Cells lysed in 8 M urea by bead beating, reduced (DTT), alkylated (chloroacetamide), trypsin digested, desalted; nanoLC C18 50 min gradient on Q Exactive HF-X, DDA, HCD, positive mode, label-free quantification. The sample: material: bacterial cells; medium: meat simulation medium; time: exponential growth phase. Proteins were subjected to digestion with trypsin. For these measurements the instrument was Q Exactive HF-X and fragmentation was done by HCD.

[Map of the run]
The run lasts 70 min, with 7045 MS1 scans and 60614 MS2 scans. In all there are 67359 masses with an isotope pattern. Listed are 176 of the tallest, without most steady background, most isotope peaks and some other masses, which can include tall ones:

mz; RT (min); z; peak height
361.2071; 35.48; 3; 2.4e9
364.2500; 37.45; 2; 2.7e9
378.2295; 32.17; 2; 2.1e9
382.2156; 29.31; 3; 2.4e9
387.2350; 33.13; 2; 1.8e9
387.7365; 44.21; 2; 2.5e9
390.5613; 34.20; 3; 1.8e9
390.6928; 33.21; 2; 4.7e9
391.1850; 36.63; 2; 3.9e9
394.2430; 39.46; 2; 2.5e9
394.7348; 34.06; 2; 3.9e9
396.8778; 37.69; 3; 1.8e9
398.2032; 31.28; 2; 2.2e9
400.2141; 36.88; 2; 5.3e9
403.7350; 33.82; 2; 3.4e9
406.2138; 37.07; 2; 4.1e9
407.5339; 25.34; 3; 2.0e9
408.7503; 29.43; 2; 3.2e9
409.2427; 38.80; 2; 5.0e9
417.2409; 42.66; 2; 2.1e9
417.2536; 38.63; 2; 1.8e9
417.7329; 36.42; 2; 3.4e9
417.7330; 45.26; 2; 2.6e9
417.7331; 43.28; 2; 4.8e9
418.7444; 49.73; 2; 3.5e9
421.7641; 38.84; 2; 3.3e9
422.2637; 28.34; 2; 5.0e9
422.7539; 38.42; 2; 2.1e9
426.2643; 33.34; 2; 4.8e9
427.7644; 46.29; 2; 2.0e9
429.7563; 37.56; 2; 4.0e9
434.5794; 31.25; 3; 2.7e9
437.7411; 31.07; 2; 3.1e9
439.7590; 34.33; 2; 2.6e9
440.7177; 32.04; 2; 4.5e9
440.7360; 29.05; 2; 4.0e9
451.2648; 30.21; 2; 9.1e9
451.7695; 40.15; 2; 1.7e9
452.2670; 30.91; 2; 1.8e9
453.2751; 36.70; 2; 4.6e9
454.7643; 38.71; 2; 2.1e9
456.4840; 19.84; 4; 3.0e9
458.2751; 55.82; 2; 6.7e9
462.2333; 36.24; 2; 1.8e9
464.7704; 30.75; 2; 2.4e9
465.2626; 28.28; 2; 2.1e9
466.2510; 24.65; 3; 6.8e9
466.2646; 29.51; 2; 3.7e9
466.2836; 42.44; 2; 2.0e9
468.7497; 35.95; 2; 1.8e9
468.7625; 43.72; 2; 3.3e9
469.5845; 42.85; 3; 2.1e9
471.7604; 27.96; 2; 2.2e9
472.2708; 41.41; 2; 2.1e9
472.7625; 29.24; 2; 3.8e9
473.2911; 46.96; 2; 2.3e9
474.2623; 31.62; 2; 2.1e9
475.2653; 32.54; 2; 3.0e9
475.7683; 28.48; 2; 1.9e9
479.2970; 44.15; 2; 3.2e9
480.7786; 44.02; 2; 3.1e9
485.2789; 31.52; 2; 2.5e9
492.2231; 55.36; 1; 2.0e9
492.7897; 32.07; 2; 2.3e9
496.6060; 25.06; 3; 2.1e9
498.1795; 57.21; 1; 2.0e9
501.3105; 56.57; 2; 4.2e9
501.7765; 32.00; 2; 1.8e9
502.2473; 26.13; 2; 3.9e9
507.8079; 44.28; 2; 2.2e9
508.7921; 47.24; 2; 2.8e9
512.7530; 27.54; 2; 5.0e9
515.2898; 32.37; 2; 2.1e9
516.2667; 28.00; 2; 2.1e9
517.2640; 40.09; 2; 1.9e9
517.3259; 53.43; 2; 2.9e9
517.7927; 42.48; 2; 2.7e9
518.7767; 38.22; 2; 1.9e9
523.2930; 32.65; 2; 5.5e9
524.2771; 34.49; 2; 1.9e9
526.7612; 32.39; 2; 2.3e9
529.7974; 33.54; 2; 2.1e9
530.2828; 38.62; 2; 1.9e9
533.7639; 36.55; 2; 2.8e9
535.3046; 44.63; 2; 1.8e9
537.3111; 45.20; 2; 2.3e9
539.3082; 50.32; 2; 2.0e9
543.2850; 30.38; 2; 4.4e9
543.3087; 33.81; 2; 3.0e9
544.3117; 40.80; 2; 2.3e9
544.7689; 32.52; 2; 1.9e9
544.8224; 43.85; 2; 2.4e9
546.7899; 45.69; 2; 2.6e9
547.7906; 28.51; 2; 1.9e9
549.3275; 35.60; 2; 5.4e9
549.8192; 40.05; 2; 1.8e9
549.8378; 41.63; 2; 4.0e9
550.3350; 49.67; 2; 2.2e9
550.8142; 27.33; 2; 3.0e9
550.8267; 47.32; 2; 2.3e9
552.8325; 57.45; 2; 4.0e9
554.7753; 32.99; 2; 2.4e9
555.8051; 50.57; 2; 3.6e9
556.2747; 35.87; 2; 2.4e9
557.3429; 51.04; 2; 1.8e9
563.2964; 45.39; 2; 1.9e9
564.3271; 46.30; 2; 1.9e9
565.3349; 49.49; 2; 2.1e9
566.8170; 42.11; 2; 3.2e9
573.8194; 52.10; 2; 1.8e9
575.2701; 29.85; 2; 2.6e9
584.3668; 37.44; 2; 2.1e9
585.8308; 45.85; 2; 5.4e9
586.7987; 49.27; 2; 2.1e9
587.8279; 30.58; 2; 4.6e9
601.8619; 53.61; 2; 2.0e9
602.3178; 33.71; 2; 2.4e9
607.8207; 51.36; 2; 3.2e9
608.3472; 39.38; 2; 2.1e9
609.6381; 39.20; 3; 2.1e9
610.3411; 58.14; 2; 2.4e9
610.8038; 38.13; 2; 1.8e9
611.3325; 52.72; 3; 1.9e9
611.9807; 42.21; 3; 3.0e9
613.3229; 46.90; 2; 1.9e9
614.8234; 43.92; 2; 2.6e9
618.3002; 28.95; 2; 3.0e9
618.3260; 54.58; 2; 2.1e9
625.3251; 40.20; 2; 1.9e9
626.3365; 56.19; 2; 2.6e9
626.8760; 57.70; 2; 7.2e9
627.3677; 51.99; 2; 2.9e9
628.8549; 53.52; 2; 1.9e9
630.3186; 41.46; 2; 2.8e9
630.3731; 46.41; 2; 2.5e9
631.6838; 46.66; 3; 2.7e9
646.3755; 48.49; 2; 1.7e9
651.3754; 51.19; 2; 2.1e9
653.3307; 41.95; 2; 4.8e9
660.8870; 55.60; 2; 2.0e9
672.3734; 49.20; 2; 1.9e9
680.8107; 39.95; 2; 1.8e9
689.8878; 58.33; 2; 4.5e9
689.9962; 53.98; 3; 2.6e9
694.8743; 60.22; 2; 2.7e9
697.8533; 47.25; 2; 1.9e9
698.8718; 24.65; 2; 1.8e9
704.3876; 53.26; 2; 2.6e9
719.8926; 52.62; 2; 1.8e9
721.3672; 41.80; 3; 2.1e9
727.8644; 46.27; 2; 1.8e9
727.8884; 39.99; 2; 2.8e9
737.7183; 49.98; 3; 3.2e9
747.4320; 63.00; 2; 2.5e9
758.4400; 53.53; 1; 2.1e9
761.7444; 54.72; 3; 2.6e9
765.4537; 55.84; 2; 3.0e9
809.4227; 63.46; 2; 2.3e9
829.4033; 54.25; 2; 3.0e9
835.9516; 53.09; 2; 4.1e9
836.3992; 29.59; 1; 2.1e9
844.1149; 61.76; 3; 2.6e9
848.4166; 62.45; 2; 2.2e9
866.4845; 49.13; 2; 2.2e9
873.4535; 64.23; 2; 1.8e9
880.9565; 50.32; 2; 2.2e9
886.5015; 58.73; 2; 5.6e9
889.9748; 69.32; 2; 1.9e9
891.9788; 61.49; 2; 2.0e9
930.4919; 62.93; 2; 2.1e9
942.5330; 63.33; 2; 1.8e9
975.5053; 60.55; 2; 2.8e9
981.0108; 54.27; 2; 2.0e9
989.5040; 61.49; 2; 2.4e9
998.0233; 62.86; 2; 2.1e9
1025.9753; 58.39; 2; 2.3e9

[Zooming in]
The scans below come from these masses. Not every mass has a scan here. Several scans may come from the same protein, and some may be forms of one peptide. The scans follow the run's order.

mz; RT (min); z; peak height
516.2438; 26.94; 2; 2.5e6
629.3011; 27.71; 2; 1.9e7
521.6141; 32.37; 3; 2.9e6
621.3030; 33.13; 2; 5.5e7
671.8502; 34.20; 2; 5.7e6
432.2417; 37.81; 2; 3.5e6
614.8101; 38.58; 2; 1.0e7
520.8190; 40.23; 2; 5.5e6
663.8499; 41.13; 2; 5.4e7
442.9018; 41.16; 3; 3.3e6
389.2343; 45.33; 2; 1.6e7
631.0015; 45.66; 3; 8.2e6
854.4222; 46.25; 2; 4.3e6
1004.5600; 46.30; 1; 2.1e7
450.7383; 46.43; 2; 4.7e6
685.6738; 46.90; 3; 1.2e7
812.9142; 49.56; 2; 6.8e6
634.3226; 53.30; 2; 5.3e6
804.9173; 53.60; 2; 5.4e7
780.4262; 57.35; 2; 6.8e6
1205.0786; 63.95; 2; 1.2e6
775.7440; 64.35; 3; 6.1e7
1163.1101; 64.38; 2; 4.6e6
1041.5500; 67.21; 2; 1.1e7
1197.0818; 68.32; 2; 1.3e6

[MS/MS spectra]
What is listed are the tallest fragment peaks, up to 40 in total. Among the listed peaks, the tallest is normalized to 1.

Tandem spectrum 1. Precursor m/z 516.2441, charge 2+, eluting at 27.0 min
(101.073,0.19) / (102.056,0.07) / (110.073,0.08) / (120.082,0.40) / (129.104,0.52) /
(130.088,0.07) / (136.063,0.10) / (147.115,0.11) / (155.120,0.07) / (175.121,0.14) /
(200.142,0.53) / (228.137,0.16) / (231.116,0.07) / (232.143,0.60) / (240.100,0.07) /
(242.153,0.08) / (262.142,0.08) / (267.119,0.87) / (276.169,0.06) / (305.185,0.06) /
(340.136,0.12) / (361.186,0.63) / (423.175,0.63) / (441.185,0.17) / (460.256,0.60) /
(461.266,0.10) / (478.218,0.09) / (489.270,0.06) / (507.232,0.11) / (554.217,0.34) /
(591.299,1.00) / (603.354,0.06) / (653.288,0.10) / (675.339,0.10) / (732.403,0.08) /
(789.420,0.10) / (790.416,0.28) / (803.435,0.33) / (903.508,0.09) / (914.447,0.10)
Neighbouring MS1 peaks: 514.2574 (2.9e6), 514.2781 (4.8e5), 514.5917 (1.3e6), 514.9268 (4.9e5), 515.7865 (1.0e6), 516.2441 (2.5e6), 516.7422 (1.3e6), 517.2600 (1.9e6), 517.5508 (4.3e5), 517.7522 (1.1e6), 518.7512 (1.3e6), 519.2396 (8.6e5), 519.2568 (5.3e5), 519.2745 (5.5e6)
Fragment matches: none made
Possible peptides: not identified

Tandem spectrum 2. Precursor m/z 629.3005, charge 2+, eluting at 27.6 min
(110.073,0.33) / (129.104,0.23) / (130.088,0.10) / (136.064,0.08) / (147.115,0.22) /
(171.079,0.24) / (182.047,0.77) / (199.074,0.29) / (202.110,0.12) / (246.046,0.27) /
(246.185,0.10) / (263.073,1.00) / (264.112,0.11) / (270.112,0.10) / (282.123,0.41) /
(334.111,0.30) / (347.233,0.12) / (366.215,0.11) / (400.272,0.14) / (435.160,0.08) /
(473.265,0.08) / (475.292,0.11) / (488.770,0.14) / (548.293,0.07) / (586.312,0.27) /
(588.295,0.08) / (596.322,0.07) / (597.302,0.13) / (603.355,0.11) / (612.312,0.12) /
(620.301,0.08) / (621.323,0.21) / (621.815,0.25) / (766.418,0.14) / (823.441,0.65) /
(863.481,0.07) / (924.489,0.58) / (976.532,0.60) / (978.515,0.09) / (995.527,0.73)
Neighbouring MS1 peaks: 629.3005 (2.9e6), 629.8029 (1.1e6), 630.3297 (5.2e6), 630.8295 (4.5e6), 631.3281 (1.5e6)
Fragment matches:
* 263.073 = b2
* 995.527 = y9
* 823.441 = y7
* 924.489 = y8
* 334.111 = b3
* 199.074 = b2-CH4SO
* 129.104 = y1-H2O
* 147.115 = y1
* 766.418 = y6
* 597.302 = prec-CH4SO 2+
* 347.233 = y3
* 603.355 = y5
* 475.292 = y4
* 130.088 = y1-NH3
* 270.112 = b3-CH4SO
* 246.185 = y2
* 620.301 = prec-H2O 2+
* 435.160 = b4
Possible peptides:
* DM[Oxidation]ATGYQQTVK	0.99

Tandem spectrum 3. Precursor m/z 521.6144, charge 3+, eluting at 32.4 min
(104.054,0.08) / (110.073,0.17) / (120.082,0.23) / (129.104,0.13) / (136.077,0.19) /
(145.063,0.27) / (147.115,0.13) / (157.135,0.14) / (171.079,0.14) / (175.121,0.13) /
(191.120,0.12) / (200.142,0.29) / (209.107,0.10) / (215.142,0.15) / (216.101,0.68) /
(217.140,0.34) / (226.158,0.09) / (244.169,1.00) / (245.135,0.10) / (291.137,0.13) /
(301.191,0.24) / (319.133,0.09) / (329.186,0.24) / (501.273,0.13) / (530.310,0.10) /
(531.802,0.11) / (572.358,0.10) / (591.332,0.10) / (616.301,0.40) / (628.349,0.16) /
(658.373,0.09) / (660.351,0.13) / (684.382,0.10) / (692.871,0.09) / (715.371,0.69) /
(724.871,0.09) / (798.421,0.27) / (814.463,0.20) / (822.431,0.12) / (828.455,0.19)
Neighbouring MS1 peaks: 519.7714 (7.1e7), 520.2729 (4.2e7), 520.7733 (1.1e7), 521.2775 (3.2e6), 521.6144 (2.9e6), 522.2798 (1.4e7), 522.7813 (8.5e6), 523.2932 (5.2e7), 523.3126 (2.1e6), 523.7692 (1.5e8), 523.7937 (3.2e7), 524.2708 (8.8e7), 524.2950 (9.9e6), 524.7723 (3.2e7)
Fragment matches:
* 329.186 = a3
* 215.142 = a2
* 175.121 = y1
* 660.351 = y11 2+
* 724.871 = y12 2+
* 104.054 = imm. M
Possible peptides:
* LENM[Oxidation]LTRPESTVR picked at isotope +1	0.45

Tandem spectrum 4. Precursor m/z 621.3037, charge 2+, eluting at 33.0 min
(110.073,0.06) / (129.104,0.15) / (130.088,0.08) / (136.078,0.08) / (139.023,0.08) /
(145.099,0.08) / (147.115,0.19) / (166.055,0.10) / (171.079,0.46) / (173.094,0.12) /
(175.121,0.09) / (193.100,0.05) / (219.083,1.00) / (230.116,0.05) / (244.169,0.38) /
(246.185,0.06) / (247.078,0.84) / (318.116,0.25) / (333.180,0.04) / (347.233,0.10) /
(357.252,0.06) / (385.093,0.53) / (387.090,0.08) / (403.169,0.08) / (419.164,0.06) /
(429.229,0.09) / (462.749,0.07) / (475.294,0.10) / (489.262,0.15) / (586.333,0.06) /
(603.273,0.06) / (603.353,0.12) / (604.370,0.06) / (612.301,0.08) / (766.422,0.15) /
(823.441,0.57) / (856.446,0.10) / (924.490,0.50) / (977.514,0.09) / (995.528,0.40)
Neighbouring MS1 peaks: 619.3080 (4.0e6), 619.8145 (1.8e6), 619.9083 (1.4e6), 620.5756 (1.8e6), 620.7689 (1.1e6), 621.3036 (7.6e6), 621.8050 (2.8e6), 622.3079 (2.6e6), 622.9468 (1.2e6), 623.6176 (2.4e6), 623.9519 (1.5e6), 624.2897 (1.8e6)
Relative to scan 2, this peptide measures about 15.99 Da lighter. The peaks in common include that scan's y2, y3, y4, y5, y6, y7, y8 and y9. Moved by the same mass: scan 2's b2 to 247.078, b3 to 318.116, b4 to 419.164.
Fragment matches:
* 219.083 = a2
* 247.078 = b2
* 823.441 = y7
* 924.490 = y8
* 995.528 = y9
* 318.116 = b3
* 147.115 = y1
* 489.262 = y9-H2O 2+
* 766.422 = y6
* 129.104 = y1-H2O
* 603.353 = y5
* 173.094 = int AT
* 347.233 = y3
* 475.294 = y4
* 977.514 = y9-H2O
* 136.078 = imm. Y
* 130.088 = y1-NH3
* 145.099 = int AT-CO
* 612.301 = prec-H2O 2+
* 462.749 = y8 2+
* 586.333 = y5-NH3
* 246.185 = y2
* 419.164 = b4
* 230.116 = int QT
Possible peptides:
* DMATGYQQTVK	0.99

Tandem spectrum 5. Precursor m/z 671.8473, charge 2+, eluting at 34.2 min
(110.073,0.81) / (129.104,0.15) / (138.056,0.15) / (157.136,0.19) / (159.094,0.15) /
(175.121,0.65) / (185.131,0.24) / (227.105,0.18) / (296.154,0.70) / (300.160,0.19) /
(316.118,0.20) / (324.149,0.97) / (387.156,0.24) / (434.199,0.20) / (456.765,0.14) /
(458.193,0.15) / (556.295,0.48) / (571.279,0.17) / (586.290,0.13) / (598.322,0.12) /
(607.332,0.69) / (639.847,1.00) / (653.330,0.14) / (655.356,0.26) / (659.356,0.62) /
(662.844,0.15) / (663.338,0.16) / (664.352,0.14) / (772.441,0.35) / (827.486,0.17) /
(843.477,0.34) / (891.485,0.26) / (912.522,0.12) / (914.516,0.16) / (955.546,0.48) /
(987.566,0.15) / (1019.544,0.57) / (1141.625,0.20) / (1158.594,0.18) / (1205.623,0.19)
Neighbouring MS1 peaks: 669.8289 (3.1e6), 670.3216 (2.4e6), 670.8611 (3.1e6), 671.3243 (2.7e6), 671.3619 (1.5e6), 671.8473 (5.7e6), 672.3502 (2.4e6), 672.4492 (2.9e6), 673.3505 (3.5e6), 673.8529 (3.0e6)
Fragment matches:
* 639.847 = prec-CH4SO 2+
* 324.149 = b2
* 110.073 = imm. H
* 296.154 = a2
* 175.121 = y1
* 1019.544 = y8
* 955.546 = y8-CH4SO
* 891.485 = y7
* 434.199 = b3-H2O
* 1141.625 = y9-CH4SO
* 1205.623 = y9
* 827.486 = y7-CH4SO
* 663.338 = prec-NH3 2+
* 159.094 = imm. W
* 662.844 = prec-H2O 2+
* 664.352 = y5
Possible peptides:
* HWQQVQTM[Oxidation]LR	0.99

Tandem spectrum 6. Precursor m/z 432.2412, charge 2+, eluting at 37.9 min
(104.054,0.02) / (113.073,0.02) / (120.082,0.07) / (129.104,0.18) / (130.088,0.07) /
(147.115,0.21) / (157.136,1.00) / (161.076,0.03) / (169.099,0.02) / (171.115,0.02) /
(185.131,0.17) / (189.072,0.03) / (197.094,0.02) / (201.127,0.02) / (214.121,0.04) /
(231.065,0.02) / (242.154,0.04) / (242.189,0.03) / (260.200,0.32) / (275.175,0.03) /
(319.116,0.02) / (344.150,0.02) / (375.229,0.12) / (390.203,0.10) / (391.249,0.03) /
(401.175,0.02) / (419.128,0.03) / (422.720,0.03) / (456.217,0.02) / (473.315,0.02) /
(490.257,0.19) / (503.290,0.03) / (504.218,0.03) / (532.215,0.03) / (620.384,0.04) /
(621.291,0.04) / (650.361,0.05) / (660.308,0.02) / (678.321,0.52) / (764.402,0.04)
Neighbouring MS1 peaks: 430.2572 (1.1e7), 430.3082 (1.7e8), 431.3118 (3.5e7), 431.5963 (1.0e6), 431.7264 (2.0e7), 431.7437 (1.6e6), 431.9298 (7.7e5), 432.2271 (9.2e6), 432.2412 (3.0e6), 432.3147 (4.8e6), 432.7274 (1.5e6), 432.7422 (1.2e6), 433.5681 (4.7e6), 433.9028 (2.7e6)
Fragment matches:
* 147.115 = y1
* 129.104 = y1-H2O
* 390.203 = y4
* 130.088 = y1-NH3
* 120.082 = imm. F
* 650.361 = y6
* 214.121 = b2
* 764.402 = y7
* 503.290 = y5
* 275.175 = y3
* 201.127 = y2-NH3
* 197.094 = b2-NH3
Possible peptides:
* VNFIN[Deamidated]GAK	0.99

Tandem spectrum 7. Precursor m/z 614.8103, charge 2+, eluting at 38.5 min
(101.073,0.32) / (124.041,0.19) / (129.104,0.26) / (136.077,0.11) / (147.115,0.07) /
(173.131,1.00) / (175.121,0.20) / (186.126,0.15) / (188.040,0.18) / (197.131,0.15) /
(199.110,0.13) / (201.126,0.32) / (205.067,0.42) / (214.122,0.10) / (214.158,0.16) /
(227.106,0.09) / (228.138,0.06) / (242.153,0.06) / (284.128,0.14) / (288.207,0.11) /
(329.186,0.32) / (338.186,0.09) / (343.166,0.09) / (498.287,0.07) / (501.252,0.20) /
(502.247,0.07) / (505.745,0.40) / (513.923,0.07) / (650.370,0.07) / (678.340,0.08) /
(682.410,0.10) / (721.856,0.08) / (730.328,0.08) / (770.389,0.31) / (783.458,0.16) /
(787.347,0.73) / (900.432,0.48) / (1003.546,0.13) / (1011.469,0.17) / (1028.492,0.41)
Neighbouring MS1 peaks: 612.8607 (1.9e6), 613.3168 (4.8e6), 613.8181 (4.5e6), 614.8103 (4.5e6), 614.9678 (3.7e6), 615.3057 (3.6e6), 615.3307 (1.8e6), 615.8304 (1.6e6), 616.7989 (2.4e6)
Fragment matches:
* 173.131 = a2
* 787.347 = y6
* 900.432 = y7
* 1028.492 = y8
* 505.745 = y8-H2O 2+
* 101.073 = imm. Q
* 329.186 = b3
* 201.126 = b2
* 501.252 = y3
* 175.121 = y1
* 1011.469 = y8-NH3
* 214.158 = int QI-CO
* 136.077 = imm. Y
* 338.186 = y2
* 730.328 = y5
* 242.153 = int QI
* 228.138 = int VQ
Possible peptides:
* TVQIGNDYYR	0.99

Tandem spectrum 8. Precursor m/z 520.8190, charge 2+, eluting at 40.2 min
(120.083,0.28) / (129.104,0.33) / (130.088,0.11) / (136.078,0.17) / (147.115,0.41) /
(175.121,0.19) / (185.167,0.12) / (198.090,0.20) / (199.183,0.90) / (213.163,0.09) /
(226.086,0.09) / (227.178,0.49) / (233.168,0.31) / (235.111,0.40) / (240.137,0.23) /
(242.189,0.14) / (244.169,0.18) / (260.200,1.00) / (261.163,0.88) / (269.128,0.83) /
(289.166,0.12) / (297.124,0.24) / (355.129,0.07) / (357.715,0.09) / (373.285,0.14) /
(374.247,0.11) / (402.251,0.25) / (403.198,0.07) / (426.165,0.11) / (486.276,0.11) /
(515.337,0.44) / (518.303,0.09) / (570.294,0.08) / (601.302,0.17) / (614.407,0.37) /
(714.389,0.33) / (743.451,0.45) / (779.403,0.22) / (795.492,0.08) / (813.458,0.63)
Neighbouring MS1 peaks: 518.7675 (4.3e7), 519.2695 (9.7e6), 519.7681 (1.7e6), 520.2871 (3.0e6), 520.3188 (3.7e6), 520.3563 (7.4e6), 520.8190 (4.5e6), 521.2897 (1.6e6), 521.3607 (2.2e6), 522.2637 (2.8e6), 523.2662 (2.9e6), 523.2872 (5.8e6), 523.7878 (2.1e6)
Fragment matches:
* 199.183 = a2
* 813.458 = y7
* 227.178 = b2
* 147.115 = y1
* 129.104 = y1-H2O
* 714.389 = y6
* 244.169 = y2
* 601.302 = y5
* 130.088 = y1-NH3
* 486.276 = y4
Possible peptides:
* IIVLDNQPK picked at isotope +1	0.99

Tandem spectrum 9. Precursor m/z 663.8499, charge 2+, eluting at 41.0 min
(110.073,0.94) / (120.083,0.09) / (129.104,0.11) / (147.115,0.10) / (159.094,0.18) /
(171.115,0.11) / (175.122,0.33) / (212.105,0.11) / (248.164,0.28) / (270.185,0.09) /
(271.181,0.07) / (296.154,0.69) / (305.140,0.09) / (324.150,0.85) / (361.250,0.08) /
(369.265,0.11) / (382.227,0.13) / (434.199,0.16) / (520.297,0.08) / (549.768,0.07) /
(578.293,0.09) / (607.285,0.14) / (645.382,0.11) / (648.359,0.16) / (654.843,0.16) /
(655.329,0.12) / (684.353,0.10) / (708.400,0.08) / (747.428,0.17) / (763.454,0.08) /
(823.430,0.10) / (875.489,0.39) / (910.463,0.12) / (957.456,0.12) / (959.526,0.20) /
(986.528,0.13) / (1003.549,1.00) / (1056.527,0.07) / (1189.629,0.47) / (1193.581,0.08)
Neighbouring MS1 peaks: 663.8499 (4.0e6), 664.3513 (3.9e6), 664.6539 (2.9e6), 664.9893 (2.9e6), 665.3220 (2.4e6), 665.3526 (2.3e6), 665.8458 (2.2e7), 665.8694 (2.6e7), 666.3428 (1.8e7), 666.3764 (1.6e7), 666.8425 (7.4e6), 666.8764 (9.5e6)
Against scan 5, the neutral mass is about 15.99 Da lighter. The peaks in common include that scan's b2 and y1. Shifted by that mass: scan 5's y5 to 648.359, y7 to 875.489, y8 to 1003.549, y9 to 1189.629.
Fragment matches:
* 1003.549 = y8
* 110.073 = imm. H
* 324.150 = b2
* 296.154 = a2
* 1189.629 = y9
* 875.489 = y7
* 175.122 = y1
* 159.094 = imm. W
* 747.428 = y6
* 648.359 = y5
* 654.843 = prec-H2O 2+
* 434.199 = b3-H2O
* 986.528 = y8-NH3
* 520.297 = y4
* 271.181 = y2-NH3
Possible peptides:
* HWQQVQTMLR	0.99

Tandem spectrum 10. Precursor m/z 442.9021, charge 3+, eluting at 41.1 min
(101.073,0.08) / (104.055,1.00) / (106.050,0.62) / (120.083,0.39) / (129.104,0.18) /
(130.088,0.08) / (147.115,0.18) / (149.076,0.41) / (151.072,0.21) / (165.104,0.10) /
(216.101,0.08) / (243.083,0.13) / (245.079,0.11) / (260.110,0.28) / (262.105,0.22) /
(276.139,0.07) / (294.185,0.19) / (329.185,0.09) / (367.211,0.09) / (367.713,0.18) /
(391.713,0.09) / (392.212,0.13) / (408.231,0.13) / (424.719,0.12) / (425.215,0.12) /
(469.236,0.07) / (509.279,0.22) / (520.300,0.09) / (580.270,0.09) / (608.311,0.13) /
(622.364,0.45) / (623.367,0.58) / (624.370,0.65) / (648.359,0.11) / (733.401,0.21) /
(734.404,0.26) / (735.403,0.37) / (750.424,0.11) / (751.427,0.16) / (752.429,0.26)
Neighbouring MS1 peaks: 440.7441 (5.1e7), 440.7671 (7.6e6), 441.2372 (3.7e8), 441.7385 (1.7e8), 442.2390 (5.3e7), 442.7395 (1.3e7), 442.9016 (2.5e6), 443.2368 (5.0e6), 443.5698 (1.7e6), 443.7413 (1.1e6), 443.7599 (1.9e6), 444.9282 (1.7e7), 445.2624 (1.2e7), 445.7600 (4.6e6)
Fragment matches:
* 104.055 = imm. M
* 648.359 = y5
* 580.270 = b4
* 520.300 = y4
Possible peptides:
* HWQQVQTMLR	0.90

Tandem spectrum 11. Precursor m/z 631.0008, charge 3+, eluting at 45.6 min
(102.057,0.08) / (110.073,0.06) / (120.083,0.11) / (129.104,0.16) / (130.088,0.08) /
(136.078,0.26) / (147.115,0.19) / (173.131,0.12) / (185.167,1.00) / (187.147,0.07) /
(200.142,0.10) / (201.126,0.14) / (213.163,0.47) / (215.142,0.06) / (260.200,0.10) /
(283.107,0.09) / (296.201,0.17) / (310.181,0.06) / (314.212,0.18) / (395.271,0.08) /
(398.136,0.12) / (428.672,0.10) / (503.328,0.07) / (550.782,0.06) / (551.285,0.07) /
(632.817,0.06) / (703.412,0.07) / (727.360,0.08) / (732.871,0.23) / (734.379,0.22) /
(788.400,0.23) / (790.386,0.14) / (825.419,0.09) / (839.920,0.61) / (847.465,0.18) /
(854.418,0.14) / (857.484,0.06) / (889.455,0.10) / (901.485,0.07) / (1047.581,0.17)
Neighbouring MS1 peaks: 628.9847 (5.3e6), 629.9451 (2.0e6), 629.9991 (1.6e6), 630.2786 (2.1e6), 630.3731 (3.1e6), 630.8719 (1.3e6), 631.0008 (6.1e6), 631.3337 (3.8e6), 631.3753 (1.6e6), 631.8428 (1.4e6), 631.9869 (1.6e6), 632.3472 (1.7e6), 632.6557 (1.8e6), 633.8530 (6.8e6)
Fragment matches:
* 185.167 = a2
* 839.920 = y14 2+
* 213.163 = b2
* 136.078 = imm. Y
* 732.871 = y12 2+
* 147.115 = y1
* 129.104 = y1-H2O
* 854.418 = y7
* 790.386 = y13 2+
* 889.455 = y15 2+
* 130.088 = y1-NH3
* 102.057 = imm. E
* 310.181 = y2
Possible peptides:
* LVVDDRIPEPMQSTYK	0.90

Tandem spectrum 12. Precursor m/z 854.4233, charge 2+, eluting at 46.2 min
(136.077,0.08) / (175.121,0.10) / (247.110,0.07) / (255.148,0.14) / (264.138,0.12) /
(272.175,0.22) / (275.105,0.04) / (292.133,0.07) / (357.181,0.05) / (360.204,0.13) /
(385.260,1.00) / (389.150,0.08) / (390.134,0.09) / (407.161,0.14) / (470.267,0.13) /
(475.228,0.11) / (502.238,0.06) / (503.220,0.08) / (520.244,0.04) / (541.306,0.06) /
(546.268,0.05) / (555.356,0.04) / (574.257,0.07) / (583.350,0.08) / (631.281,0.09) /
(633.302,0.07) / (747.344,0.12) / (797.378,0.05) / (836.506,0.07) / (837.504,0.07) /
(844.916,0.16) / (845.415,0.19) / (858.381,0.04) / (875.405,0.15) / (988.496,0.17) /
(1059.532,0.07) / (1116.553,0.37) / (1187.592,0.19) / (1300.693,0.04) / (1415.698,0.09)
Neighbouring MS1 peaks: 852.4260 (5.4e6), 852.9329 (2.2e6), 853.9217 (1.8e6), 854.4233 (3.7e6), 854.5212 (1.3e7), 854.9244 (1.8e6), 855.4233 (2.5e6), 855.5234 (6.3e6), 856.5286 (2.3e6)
Fragment matches:
* 1116.553 = y11
* 1187.592 = y12
* 845.415 = prec-NH3 2+
* 988.496 = y9
* 844.916 = prec-H2O 2+
* 875.405 = y8
* 407.161 = b3
* 360.204 = y3
* 747.344 = y7
* 264.138 = a2
* 475.228 = y4
* 175.121 = y1
* 390.134 = b3-NH3
* 631.281 = b6-NH3
* 1415.698 = y14
* 136.077 = imm. Y
* 389.150 = b3-H2O
* 503.220 = b4-NH3
* 1059.532 = y10
* 292.133 = b2
* 574.257 = b5-NH3
* 633.302 = y6
* 502.238 = b4-H2O
* 546.268 = y5
* 357.181 = int DLAG
* 520.244 = b4
* 858.381 = y8-NH3
* 275.105 = b2-NH3
Possible peptides:
* QYDLAGALQNSADANR picked at isotope +1	0.99

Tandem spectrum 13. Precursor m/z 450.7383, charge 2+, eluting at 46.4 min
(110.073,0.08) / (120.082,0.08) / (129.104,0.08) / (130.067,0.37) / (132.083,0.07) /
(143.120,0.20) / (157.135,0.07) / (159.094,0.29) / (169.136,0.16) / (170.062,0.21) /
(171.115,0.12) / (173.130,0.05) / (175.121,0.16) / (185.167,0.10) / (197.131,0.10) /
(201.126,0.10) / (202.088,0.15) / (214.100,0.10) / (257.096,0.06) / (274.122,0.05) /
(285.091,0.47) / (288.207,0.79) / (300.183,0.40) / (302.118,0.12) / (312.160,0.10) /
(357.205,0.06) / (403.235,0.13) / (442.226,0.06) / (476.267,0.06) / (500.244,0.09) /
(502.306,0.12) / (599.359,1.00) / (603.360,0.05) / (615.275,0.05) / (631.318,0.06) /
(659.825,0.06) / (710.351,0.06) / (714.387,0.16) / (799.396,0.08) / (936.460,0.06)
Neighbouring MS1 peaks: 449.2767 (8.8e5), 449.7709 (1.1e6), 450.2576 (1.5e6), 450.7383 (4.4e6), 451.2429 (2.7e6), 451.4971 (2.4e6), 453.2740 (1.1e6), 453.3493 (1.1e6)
Fragment matches:
* 599.359 = y5
* 288.207 = y2
* 300.183 = y5 2+
* 159.094 = imm. W
* 175.121 = y1
* 169.136 = int PV-CO
* 714.387 = y6
* 403.235 = y3
* 302.118 = b2
* 502.306 = y4
* 197.131 = int PV
* 312.160 = int DPV
* 442.226 = prec-NH3 2+
* 274.122 = a2
Possible peptides:
* WDPVDIR	0.99

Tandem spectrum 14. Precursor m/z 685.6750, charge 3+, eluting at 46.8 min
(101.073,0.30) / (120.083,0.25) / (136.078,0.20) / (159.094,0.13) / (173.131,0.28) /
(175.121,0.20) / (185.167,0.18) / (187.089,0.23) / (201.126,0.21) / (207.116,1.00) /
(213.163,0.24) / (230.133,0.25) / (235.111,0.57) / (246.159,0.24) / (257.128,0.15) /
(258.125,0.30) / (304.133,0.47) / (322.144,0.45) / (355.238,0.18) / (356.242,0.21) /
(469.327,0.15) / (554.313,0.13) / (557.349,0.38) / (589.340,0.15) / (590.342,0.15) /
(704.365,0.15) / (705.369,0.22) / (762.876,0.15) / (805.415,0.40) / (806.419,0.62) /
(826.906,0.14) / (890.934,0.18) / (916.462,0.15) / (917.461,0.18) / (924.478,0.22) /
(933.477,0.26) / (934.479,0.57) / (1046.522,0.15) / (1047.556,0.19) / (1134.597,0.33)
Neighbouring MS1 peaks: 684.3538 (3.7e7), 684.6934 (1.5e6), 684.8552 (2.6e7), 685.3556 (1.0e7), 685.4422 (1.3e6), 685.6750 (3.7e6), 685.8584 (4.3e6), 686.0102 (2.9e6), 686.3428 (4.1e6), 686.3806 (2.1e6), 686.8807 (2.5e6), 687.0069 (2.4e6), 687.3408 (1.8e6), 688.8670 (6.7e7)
Fragment matches:
* 258.125 = b2
* 120.083 = imm. F
* 230.133 = a2
* 924.478 = y8
* 175.121 = y1
* 890.934 = y15-NH3 2+
* 762.876 = y13-NH3 2+
* 826.906 = y14-NH3 2+
* 554.313 = y4
* 159.094 = imm. W
Possible peptides:
* AWQQQQDFVNNAAHELR	0.90

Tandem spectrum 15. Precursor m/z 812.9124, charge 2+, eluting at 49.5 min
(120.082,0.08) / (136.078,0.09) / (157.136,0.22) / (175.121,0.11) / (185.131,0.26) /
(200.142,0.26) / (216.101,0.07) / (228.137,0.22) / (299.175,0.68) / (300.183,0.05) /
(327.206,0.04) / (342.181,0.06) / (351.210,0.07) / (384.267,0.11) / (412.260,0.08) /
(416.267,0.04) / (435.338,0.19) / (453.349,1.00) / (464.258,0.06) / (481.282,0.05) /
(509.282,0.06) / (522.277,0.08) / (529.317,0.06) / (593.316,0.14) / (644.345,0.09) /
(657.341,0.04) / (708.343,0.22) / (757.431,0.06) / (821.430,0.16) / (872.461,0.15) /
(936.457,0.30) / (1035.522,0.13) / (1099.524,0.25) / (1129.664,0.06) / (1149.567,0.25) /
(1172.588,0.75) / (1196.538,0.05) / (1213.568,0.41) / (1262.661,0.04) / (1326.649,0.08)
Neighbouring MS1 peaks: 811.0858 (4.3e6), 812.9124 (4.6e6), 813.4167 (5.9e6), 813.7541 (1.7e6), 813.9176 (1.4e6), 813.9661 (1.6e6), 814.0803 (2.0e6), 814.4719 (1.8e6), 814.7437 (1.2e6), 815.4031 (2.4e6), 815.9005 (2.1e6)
Fragment matches:
* 299.175 = b3
* 1213.568 = y10
* 936.457 = y8
* 185.131 = b2
* 200.142 = int LN-CO
* 1099.524 = y9
* 1149.567 = y10-CH4SO
* 708.343 = y6
* 228.137 = int LN
* 157.136 = a2
* 821.430 = y7
* 872.461 = y8-CH4SO
* 593.316 = y5
* 1035.522 = y9-CH4SO
* 384.267 = a4
* 175.121 = y1
* 644.345 = y6-CH4SO
* 136.078 = imm. Y
* 1326.649 = y11
* 412.260 = b4
* 522.277 = y4
* 342.181 = int NIN
* 757.431 = y7-CH4SO
* 529.317 = y5-CH4SO
* 509.282 = b5-NH3
* 1196.538 = y10-NH3
* 1262.661 = y11-CH4SO
Possible peptides:
* ALNINYDIDATM[Oxidation]VR	0.99

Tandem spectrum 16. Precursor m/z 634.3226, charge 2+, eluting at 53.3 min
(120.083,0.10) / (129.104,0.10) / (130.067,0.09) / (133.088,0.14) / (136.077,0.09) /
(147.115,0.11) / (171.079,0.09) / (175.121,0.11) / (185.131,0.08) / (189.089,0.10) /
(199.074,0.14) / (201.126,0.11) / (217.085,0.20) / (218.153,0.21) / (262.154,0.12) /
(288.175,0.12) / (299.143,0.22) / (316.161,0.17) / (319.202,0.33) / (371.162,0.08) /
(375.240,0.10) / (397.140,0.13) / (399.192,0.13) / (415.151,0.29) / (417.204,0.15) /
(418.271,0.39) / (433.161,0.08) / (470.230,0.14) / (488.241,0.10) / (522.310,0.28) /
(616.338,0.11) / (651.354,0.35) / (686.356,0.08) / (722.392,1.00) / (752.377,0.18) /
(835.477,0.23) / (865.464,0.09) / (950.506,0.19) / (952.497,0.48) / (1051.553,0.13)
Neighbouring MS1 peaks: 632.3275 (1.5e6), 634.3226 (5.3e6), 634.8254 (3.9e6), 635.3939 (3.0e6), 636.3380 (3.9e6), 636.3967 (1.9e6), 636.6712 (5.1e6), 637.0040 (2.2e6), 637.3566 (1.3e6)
Fragment matches:
* 722.392 = y6
* 651.354 = y5
* 415.151 = b4-H2O
* 522.310 = y4
* 835.477 = y7
* 217.085 = b2
* 950.506 = y8
* 417.204 = int STDI
* 199.074 = b2-H2O
* 1051.553 = y9
* 262.154 = y2
* 201.126 = int LS
* 175.121 = y1
* 189.089 = a2
* 375.240 = y3
* 120.083 = imm. F
* 433.161 = b4
* 185.131 = int IA
Possible peptides:
* ESTDIAEFLSR	0.99

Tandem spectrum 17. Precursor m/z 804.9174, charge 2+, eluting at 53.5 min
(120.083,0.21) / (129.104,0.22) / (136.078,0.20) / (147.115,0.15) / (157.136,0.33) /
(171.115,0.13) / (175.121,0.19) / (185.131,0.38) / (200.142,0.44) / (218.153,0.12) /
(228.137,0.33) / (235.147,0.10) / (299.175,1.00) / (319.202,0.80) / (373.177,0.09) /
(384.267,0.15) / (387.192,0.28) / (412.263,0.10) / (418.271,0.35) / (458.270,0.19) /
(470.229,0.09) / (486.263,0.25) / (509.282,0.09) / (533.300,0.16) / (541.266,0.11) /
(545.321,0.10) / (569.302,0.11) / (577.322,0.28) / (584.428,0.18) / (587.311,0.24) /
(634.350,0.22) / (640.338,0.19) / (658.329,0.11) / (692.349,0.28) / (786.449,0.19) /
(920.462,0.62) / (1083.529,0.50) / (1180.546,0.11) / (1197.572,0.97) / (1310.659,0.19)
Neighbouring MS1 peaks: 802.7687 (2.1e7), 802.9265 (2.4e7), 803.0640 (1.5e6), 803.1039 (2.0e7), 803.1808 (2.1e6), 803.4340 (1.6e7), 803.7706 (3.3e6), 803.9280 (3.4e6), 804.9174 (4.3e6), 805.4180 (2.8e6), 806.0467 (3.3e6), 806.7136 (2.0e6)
Relative to scan 15, the neutral mass is about 15.99 Da lighter. Shared peaks include that scan's b2, b3, b4 and y1. Moved by the same mass: that scan's y5 to 577.322, y6 to 692.349, y8 to 920.462, y9 to 1083.529, y10 to 1197.572.
Fragment matches:
* 299.175 = b3
* 1197.572 = y10
* 920.462 = y8
* 1083.529 = y9
* 200.142 = int LN-CO
* 185.131 = b2
* 228.137 = int LN
* 157.136 = a2
* 692.349 = y6
* 577.322 = y5
* 136.078 = imm. Y
* 1310.659 = y11
* 175.121 = y1
* 384.267 = a4
* 1180.546 = y10-NH3
* 412.263 = b4
* 509.282 = b5-NH3
Possible peptides:
* ALNINYDIDATMVR	0.99

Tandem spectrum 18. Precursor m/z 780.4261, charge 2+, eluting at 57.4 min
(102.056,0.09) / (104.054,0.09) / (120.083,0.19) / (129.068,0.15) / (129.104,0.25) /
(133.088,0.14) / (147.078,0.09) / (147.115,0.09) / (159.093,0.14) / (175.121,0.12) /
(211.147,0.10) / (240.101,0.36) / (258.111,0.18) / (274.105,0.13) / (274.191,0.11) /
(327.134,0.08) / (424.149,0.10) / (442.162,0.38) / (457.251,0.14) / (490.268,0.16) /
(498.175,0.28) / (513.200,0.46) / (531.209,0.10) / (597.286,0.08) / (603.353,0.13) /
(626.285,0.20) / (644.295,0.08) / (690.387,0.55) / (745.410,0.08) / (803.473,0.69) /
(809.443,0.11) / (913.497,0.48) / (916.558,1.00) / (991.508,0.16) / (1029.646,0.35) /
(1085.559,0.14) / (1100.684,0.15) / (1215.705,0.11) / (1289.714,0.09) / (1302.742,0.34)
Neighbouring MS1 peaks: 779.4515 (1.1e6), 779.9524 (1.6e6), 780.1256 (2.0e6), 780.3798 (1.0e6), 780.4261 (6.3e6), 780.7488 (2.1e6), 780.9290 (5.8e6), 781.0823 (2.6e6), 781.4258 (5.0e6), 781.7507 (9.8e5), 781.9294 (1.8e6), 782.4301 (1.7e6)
Fragment matches:
* 916.558 = y8
* 803.473 = y7
* 690.387 = y6
* 513.200 = b5-H2O
* 442.162 = b4-H2O
* 240.101 = b2-H2O
* 1029.646 = y9
* 1302.742 = y12
* 626.285 = b6-H2O
* 258.111 = b2
* 490.268 = y4
* 1100.684 = y10
* 274.105 = int SDA
* 603.353 = y5
* 175.121 = y1
* 1215.705 = y11
* 274.191 = y2
* 531.209 = b5
* 102.056 = a1
* 327.134 = b3-H2O
* 644.295 = b6
Possible peptides:
* EQSDAIILSLSEVR	0.99

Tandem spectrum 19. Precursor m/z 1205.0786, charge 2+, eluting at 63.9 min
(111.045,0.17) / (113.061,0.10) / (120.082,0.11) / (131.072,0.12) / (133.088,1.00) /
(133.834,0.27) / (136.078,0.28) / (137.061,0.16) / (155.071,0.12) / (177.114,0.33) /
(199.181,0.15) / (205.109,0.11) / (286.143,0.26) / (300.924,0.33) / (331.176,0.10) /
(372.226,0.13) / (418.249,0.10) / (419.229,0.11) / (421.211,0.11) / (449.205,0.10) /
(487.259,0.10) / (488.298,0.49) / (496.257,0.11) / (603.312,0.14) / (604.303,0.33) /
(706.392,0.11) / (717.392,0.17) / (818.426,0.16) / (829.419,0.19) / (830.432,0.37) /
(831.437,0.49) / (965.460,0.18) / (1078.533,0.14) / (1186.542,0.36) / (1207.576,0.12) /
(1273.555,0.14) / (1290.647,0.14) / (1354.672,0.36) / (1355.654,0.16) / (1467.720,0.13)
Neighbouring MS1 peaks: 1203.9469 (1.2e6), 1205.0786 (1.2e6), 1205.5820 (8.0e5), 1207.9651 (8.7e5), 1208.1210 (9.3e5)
Fragment matches:
* 1354.672 = y11
* 604.303 = y5
* 136.078 = imm. Y
* 286.143 = b3
* 965.460 = y8
* 717.392 = y6
* 818.426 = y7
* 1078.533 = y9
* 1467.720 = y12
* 1207.576 = y10
* 421.211 = a4
* 120.082 = imm. F
* 449.205 = b4
Possible peptides:
* GLDYYNDTIFEIM[Oxidation]TLDDNLK	0.50
* GLDYYNDTIFEIM[Oxidation]TIDDNLK	0.50
Mass alone cannot separate the I and L versions.

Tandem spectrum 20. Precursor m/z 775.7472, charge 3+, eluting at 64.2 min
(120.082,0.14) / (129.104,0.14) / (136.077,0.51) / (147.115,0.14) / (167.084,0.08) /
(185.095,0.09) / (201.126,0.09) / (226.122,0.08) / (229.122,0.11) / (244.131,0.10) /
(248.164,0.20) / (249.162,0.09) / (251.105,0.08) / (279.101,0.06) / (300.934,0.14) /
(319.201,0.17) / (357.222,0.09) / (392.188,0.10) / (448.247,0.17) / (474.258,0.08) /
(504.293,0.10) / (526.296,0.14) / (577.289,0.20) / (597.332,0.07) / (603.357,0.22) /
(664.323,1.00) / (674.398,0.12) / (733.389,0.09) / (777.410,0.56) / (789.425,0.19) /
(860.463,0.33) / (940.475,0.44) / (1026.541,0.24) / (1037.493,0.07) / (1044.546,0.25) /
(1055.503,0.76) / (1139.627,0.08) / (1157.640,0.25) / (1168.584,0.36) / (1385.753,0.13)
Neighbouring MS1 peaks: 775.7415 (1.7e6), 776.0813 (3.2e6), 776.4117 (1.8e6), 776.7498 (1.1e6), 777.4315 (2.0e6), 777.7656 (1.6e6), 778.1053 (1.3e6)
Fragment matches:
* 664.323 = y6
* 1055.503 = y9
* 777.410 = y7
* 136.077 = imm. Y
* 940.475 = y8
* 1168.584 = y10
* 860.463 = b8
* 1044.546 = b10
* 1157.640 = b11
* 1026.541 = b10-H2O
* 603.357 = b5
* 248.164 = y2
* 577.289 = y5
* 789.425 = b7
* 319.201 = y3
* 448.247 = y4
* 526.296 = int PSILD
* 120.082 = imm. F
* 129.104 = y1-H2O
* 147.115 = y1
* 1385.753 = b13
* 674.398 = b6
* 229.122 = int LD
* 244.131 = b2
* 504.293 = b4
* 392.188 = int LDY
* 201.126 = int SI
* 185.095 = int PS
* 357.222 = b3
* 733.389 = y13 2+
* 226.122 = b2-H2O
* 251.105 = int DY-CO
* 1139.627 = b11-H2O
* 167.084 = int PS-H2O
* 1037.493 = y9-H2O
* 279.101 = int DY
Possible peptides:
* DKIFVADAPSILDYLSEEATK	0.99

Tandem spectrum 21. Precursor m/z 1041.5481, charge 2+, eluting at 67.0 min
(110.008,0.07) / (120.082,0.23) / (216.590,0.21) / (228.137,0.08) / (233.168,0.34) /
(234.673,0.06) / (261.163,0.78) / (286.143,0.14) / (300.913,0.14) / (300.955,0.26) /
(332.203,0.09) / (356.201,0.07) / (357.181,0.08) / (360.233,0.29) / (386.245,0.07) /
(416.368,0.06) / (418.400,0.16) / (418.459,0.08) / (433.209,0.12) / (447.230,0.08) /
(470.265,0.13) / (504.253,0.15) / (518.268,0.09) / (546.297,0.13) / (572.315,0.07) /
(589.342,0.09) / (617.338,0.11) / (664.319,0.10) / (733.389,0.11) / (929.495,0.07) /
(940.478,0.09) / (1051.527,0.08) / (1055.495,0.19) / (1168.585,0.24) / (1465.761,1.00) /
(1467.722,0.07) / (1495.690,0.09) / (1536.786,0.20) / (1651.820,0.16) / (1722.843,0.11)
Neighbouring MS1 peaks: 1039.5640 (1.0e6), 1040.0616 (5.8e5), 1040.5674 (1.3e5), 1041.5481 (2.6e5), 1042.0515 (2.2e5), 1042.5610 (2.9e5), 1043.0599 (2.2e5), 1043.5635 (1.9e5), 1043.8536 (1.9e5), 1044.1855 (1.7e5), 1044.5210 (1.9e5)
Compared with scan 20, the neutral mass is about 243.14 Da lighter. Recurring here: scan 20's y6, y8, y9, y10 and y13 2+. Moved by the same mass: scan 20's b4 to 261.163 (b2 here), b7 to 546.297 (b5 here), b8 to 617.338 (b6 here).
Fragment matches:
* 1465.761 = y13
* 261.163 = b2
* 233.168 = a2
* 360.233 = b3
* 1168.585 = y10
* 120.082 = imm. F
* 1536.786 = y14
* 1055.495 = y9
* 1651.820 = y15
* 286.143 = int VAD
* 546.297 = b5
* 617.338 = b6
* 733.389 = y13 2+
* 1722.843 = y16
* 664.319 = y6
* 589.342 = a6
* 940.478 = y8
* 357.181 = int VADA
Possible peptides:
* IFVADAPSILDYLSEEATK	0.99

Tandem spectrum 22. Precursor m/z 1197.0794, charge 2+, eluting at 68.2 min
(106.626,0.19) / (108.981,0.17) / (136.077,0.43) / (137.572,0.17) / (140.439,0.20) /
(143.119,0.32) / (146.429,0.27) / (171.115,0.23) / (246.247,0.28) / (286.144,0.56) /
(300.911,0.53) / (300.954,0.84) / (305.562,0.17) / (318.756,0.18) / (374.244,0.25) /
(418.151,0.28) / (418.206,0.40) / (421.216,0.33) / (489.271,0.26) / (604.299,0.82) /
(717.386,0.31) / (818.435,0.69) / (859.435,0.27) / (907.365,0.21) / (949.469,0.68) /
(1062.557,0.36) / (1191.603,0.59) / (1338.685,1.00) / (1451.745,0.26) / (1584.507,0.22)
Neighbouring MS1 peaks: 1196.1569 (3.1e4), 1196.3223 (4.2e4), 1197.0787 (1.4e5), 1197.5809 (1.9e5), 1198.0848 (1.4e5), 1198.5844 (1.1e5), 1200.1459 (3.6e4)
Fragment matches:
* 1338.685 = y11
* 604.299 = y5
* 818.435 = y7
* 949.469 = y8
* 1191.603 = y10
* 286.144 = b3
* 136.077 = imm. Y
* 1062.557 = y9
* 143.119 = a2
* 717.386 = y6
* 1451.745 = y12
* 489.271 = y4
* 374.244 = y3
* 171.115 = b2
Possible peptides:
* GLDYYNDTIFEIMTLDDNLK	0.50
* GLDYYNDTIFEIMTIDDNLK	0.50
Mass alone cannot separate the I and L versions.

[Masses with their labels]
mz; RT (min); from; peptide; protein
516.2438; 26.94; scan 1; not assigned; -
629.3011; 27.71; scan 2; DM[Oxidation]ATGYQQTVK; hisS
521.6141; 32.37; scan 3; LENM[Oxidation]LTRPESTVR picked at isotope +1 (only a guess); histidine kinase (A0A9Q3SX37), if the peptide is right
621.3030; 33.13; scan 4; DMATGYQQTVK; hisS
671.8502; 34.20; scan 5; HWQQVQTM[Oxidation]LR; hisS
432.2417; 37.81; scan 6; VNFIN[Deamidated]GAK; histidine kinase (A0A9Q3SX37)
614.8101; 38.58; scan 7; TVQIGNDYYR; histidine kinase (A0A9Q3SX37)
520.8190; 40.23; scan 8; IIVLDNQPK picked at isotope +1; histidine kinase (A0A9Q3SX37)
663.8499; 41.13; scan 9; HWQQVQTMLR; hisS
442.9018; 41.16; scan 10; HWQQVQTMLR; hisS
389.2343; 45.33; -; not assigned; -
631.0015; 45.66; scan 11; LVVDDRIPEPMQSTYK; histidine kinase (A0A9Q3SX37)
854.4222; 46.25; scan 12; QYDLAGALQNSADANR picked at isotope +1; histidine kinase (A0A9Q3SX37)
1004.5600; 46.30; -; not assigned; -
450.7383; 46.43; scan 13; WDPVDIR; Probable multidrug resistance protein NorM (A0A9Q3SYL6)
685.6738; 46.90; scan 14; AWQQQQDFVNNAAHELR; histidine kinase (A0A9Q3SX37)
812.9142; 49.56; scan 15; ALNINYDIDATM[Oxidation]VR; hisS
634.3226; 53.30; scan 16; ESTDIAEFLSR; histidine kinase (A0A9Q3SX37)
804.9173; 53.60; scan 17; ALNINYDIDATMVR; hisS
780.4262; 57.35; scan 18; EQSDAIILSLSEVR; histidine kinase (A0A9Q3SX37)
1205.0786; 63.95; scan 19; GLDYYNDTIFEIM[Oxidation]TLDDNLK (I or L uncertain); hisS
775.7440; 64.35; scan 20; DKIFVADAPSILDYLSEEATK; hisS
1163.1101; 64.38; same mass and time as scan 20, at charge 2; DKIFVADAPSILDYLSEEATK; hisS
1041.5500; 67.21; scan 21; IFVADAPSILDYLSEEATK; hisS
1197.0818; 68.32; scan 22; GLDYYNDTIFEIMTLDDNLK (I or L uncertain); hisS

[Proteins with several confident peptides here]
- Scans 2, 4, 5, 9, 10, 15, 17, 19, 20, 21 and 22: 6 peptides of Histidine--tRNA ligase (hisS, A0ABM9V1G2). These scans cover residues 218-282 and 404-414 of its 432 residues.
- Scans 6, 7, 8, 11, 12, 14, 16 and 18: 8 peptides of histidine kinase (C122C_1499, A0A9Q3SX37). These scans cover residues 54-69, 92-107, 123-132, 136-143, 202-218, 241-254, 279-289 and 409-417 of its 427 residues. Scan 3 may belong here too.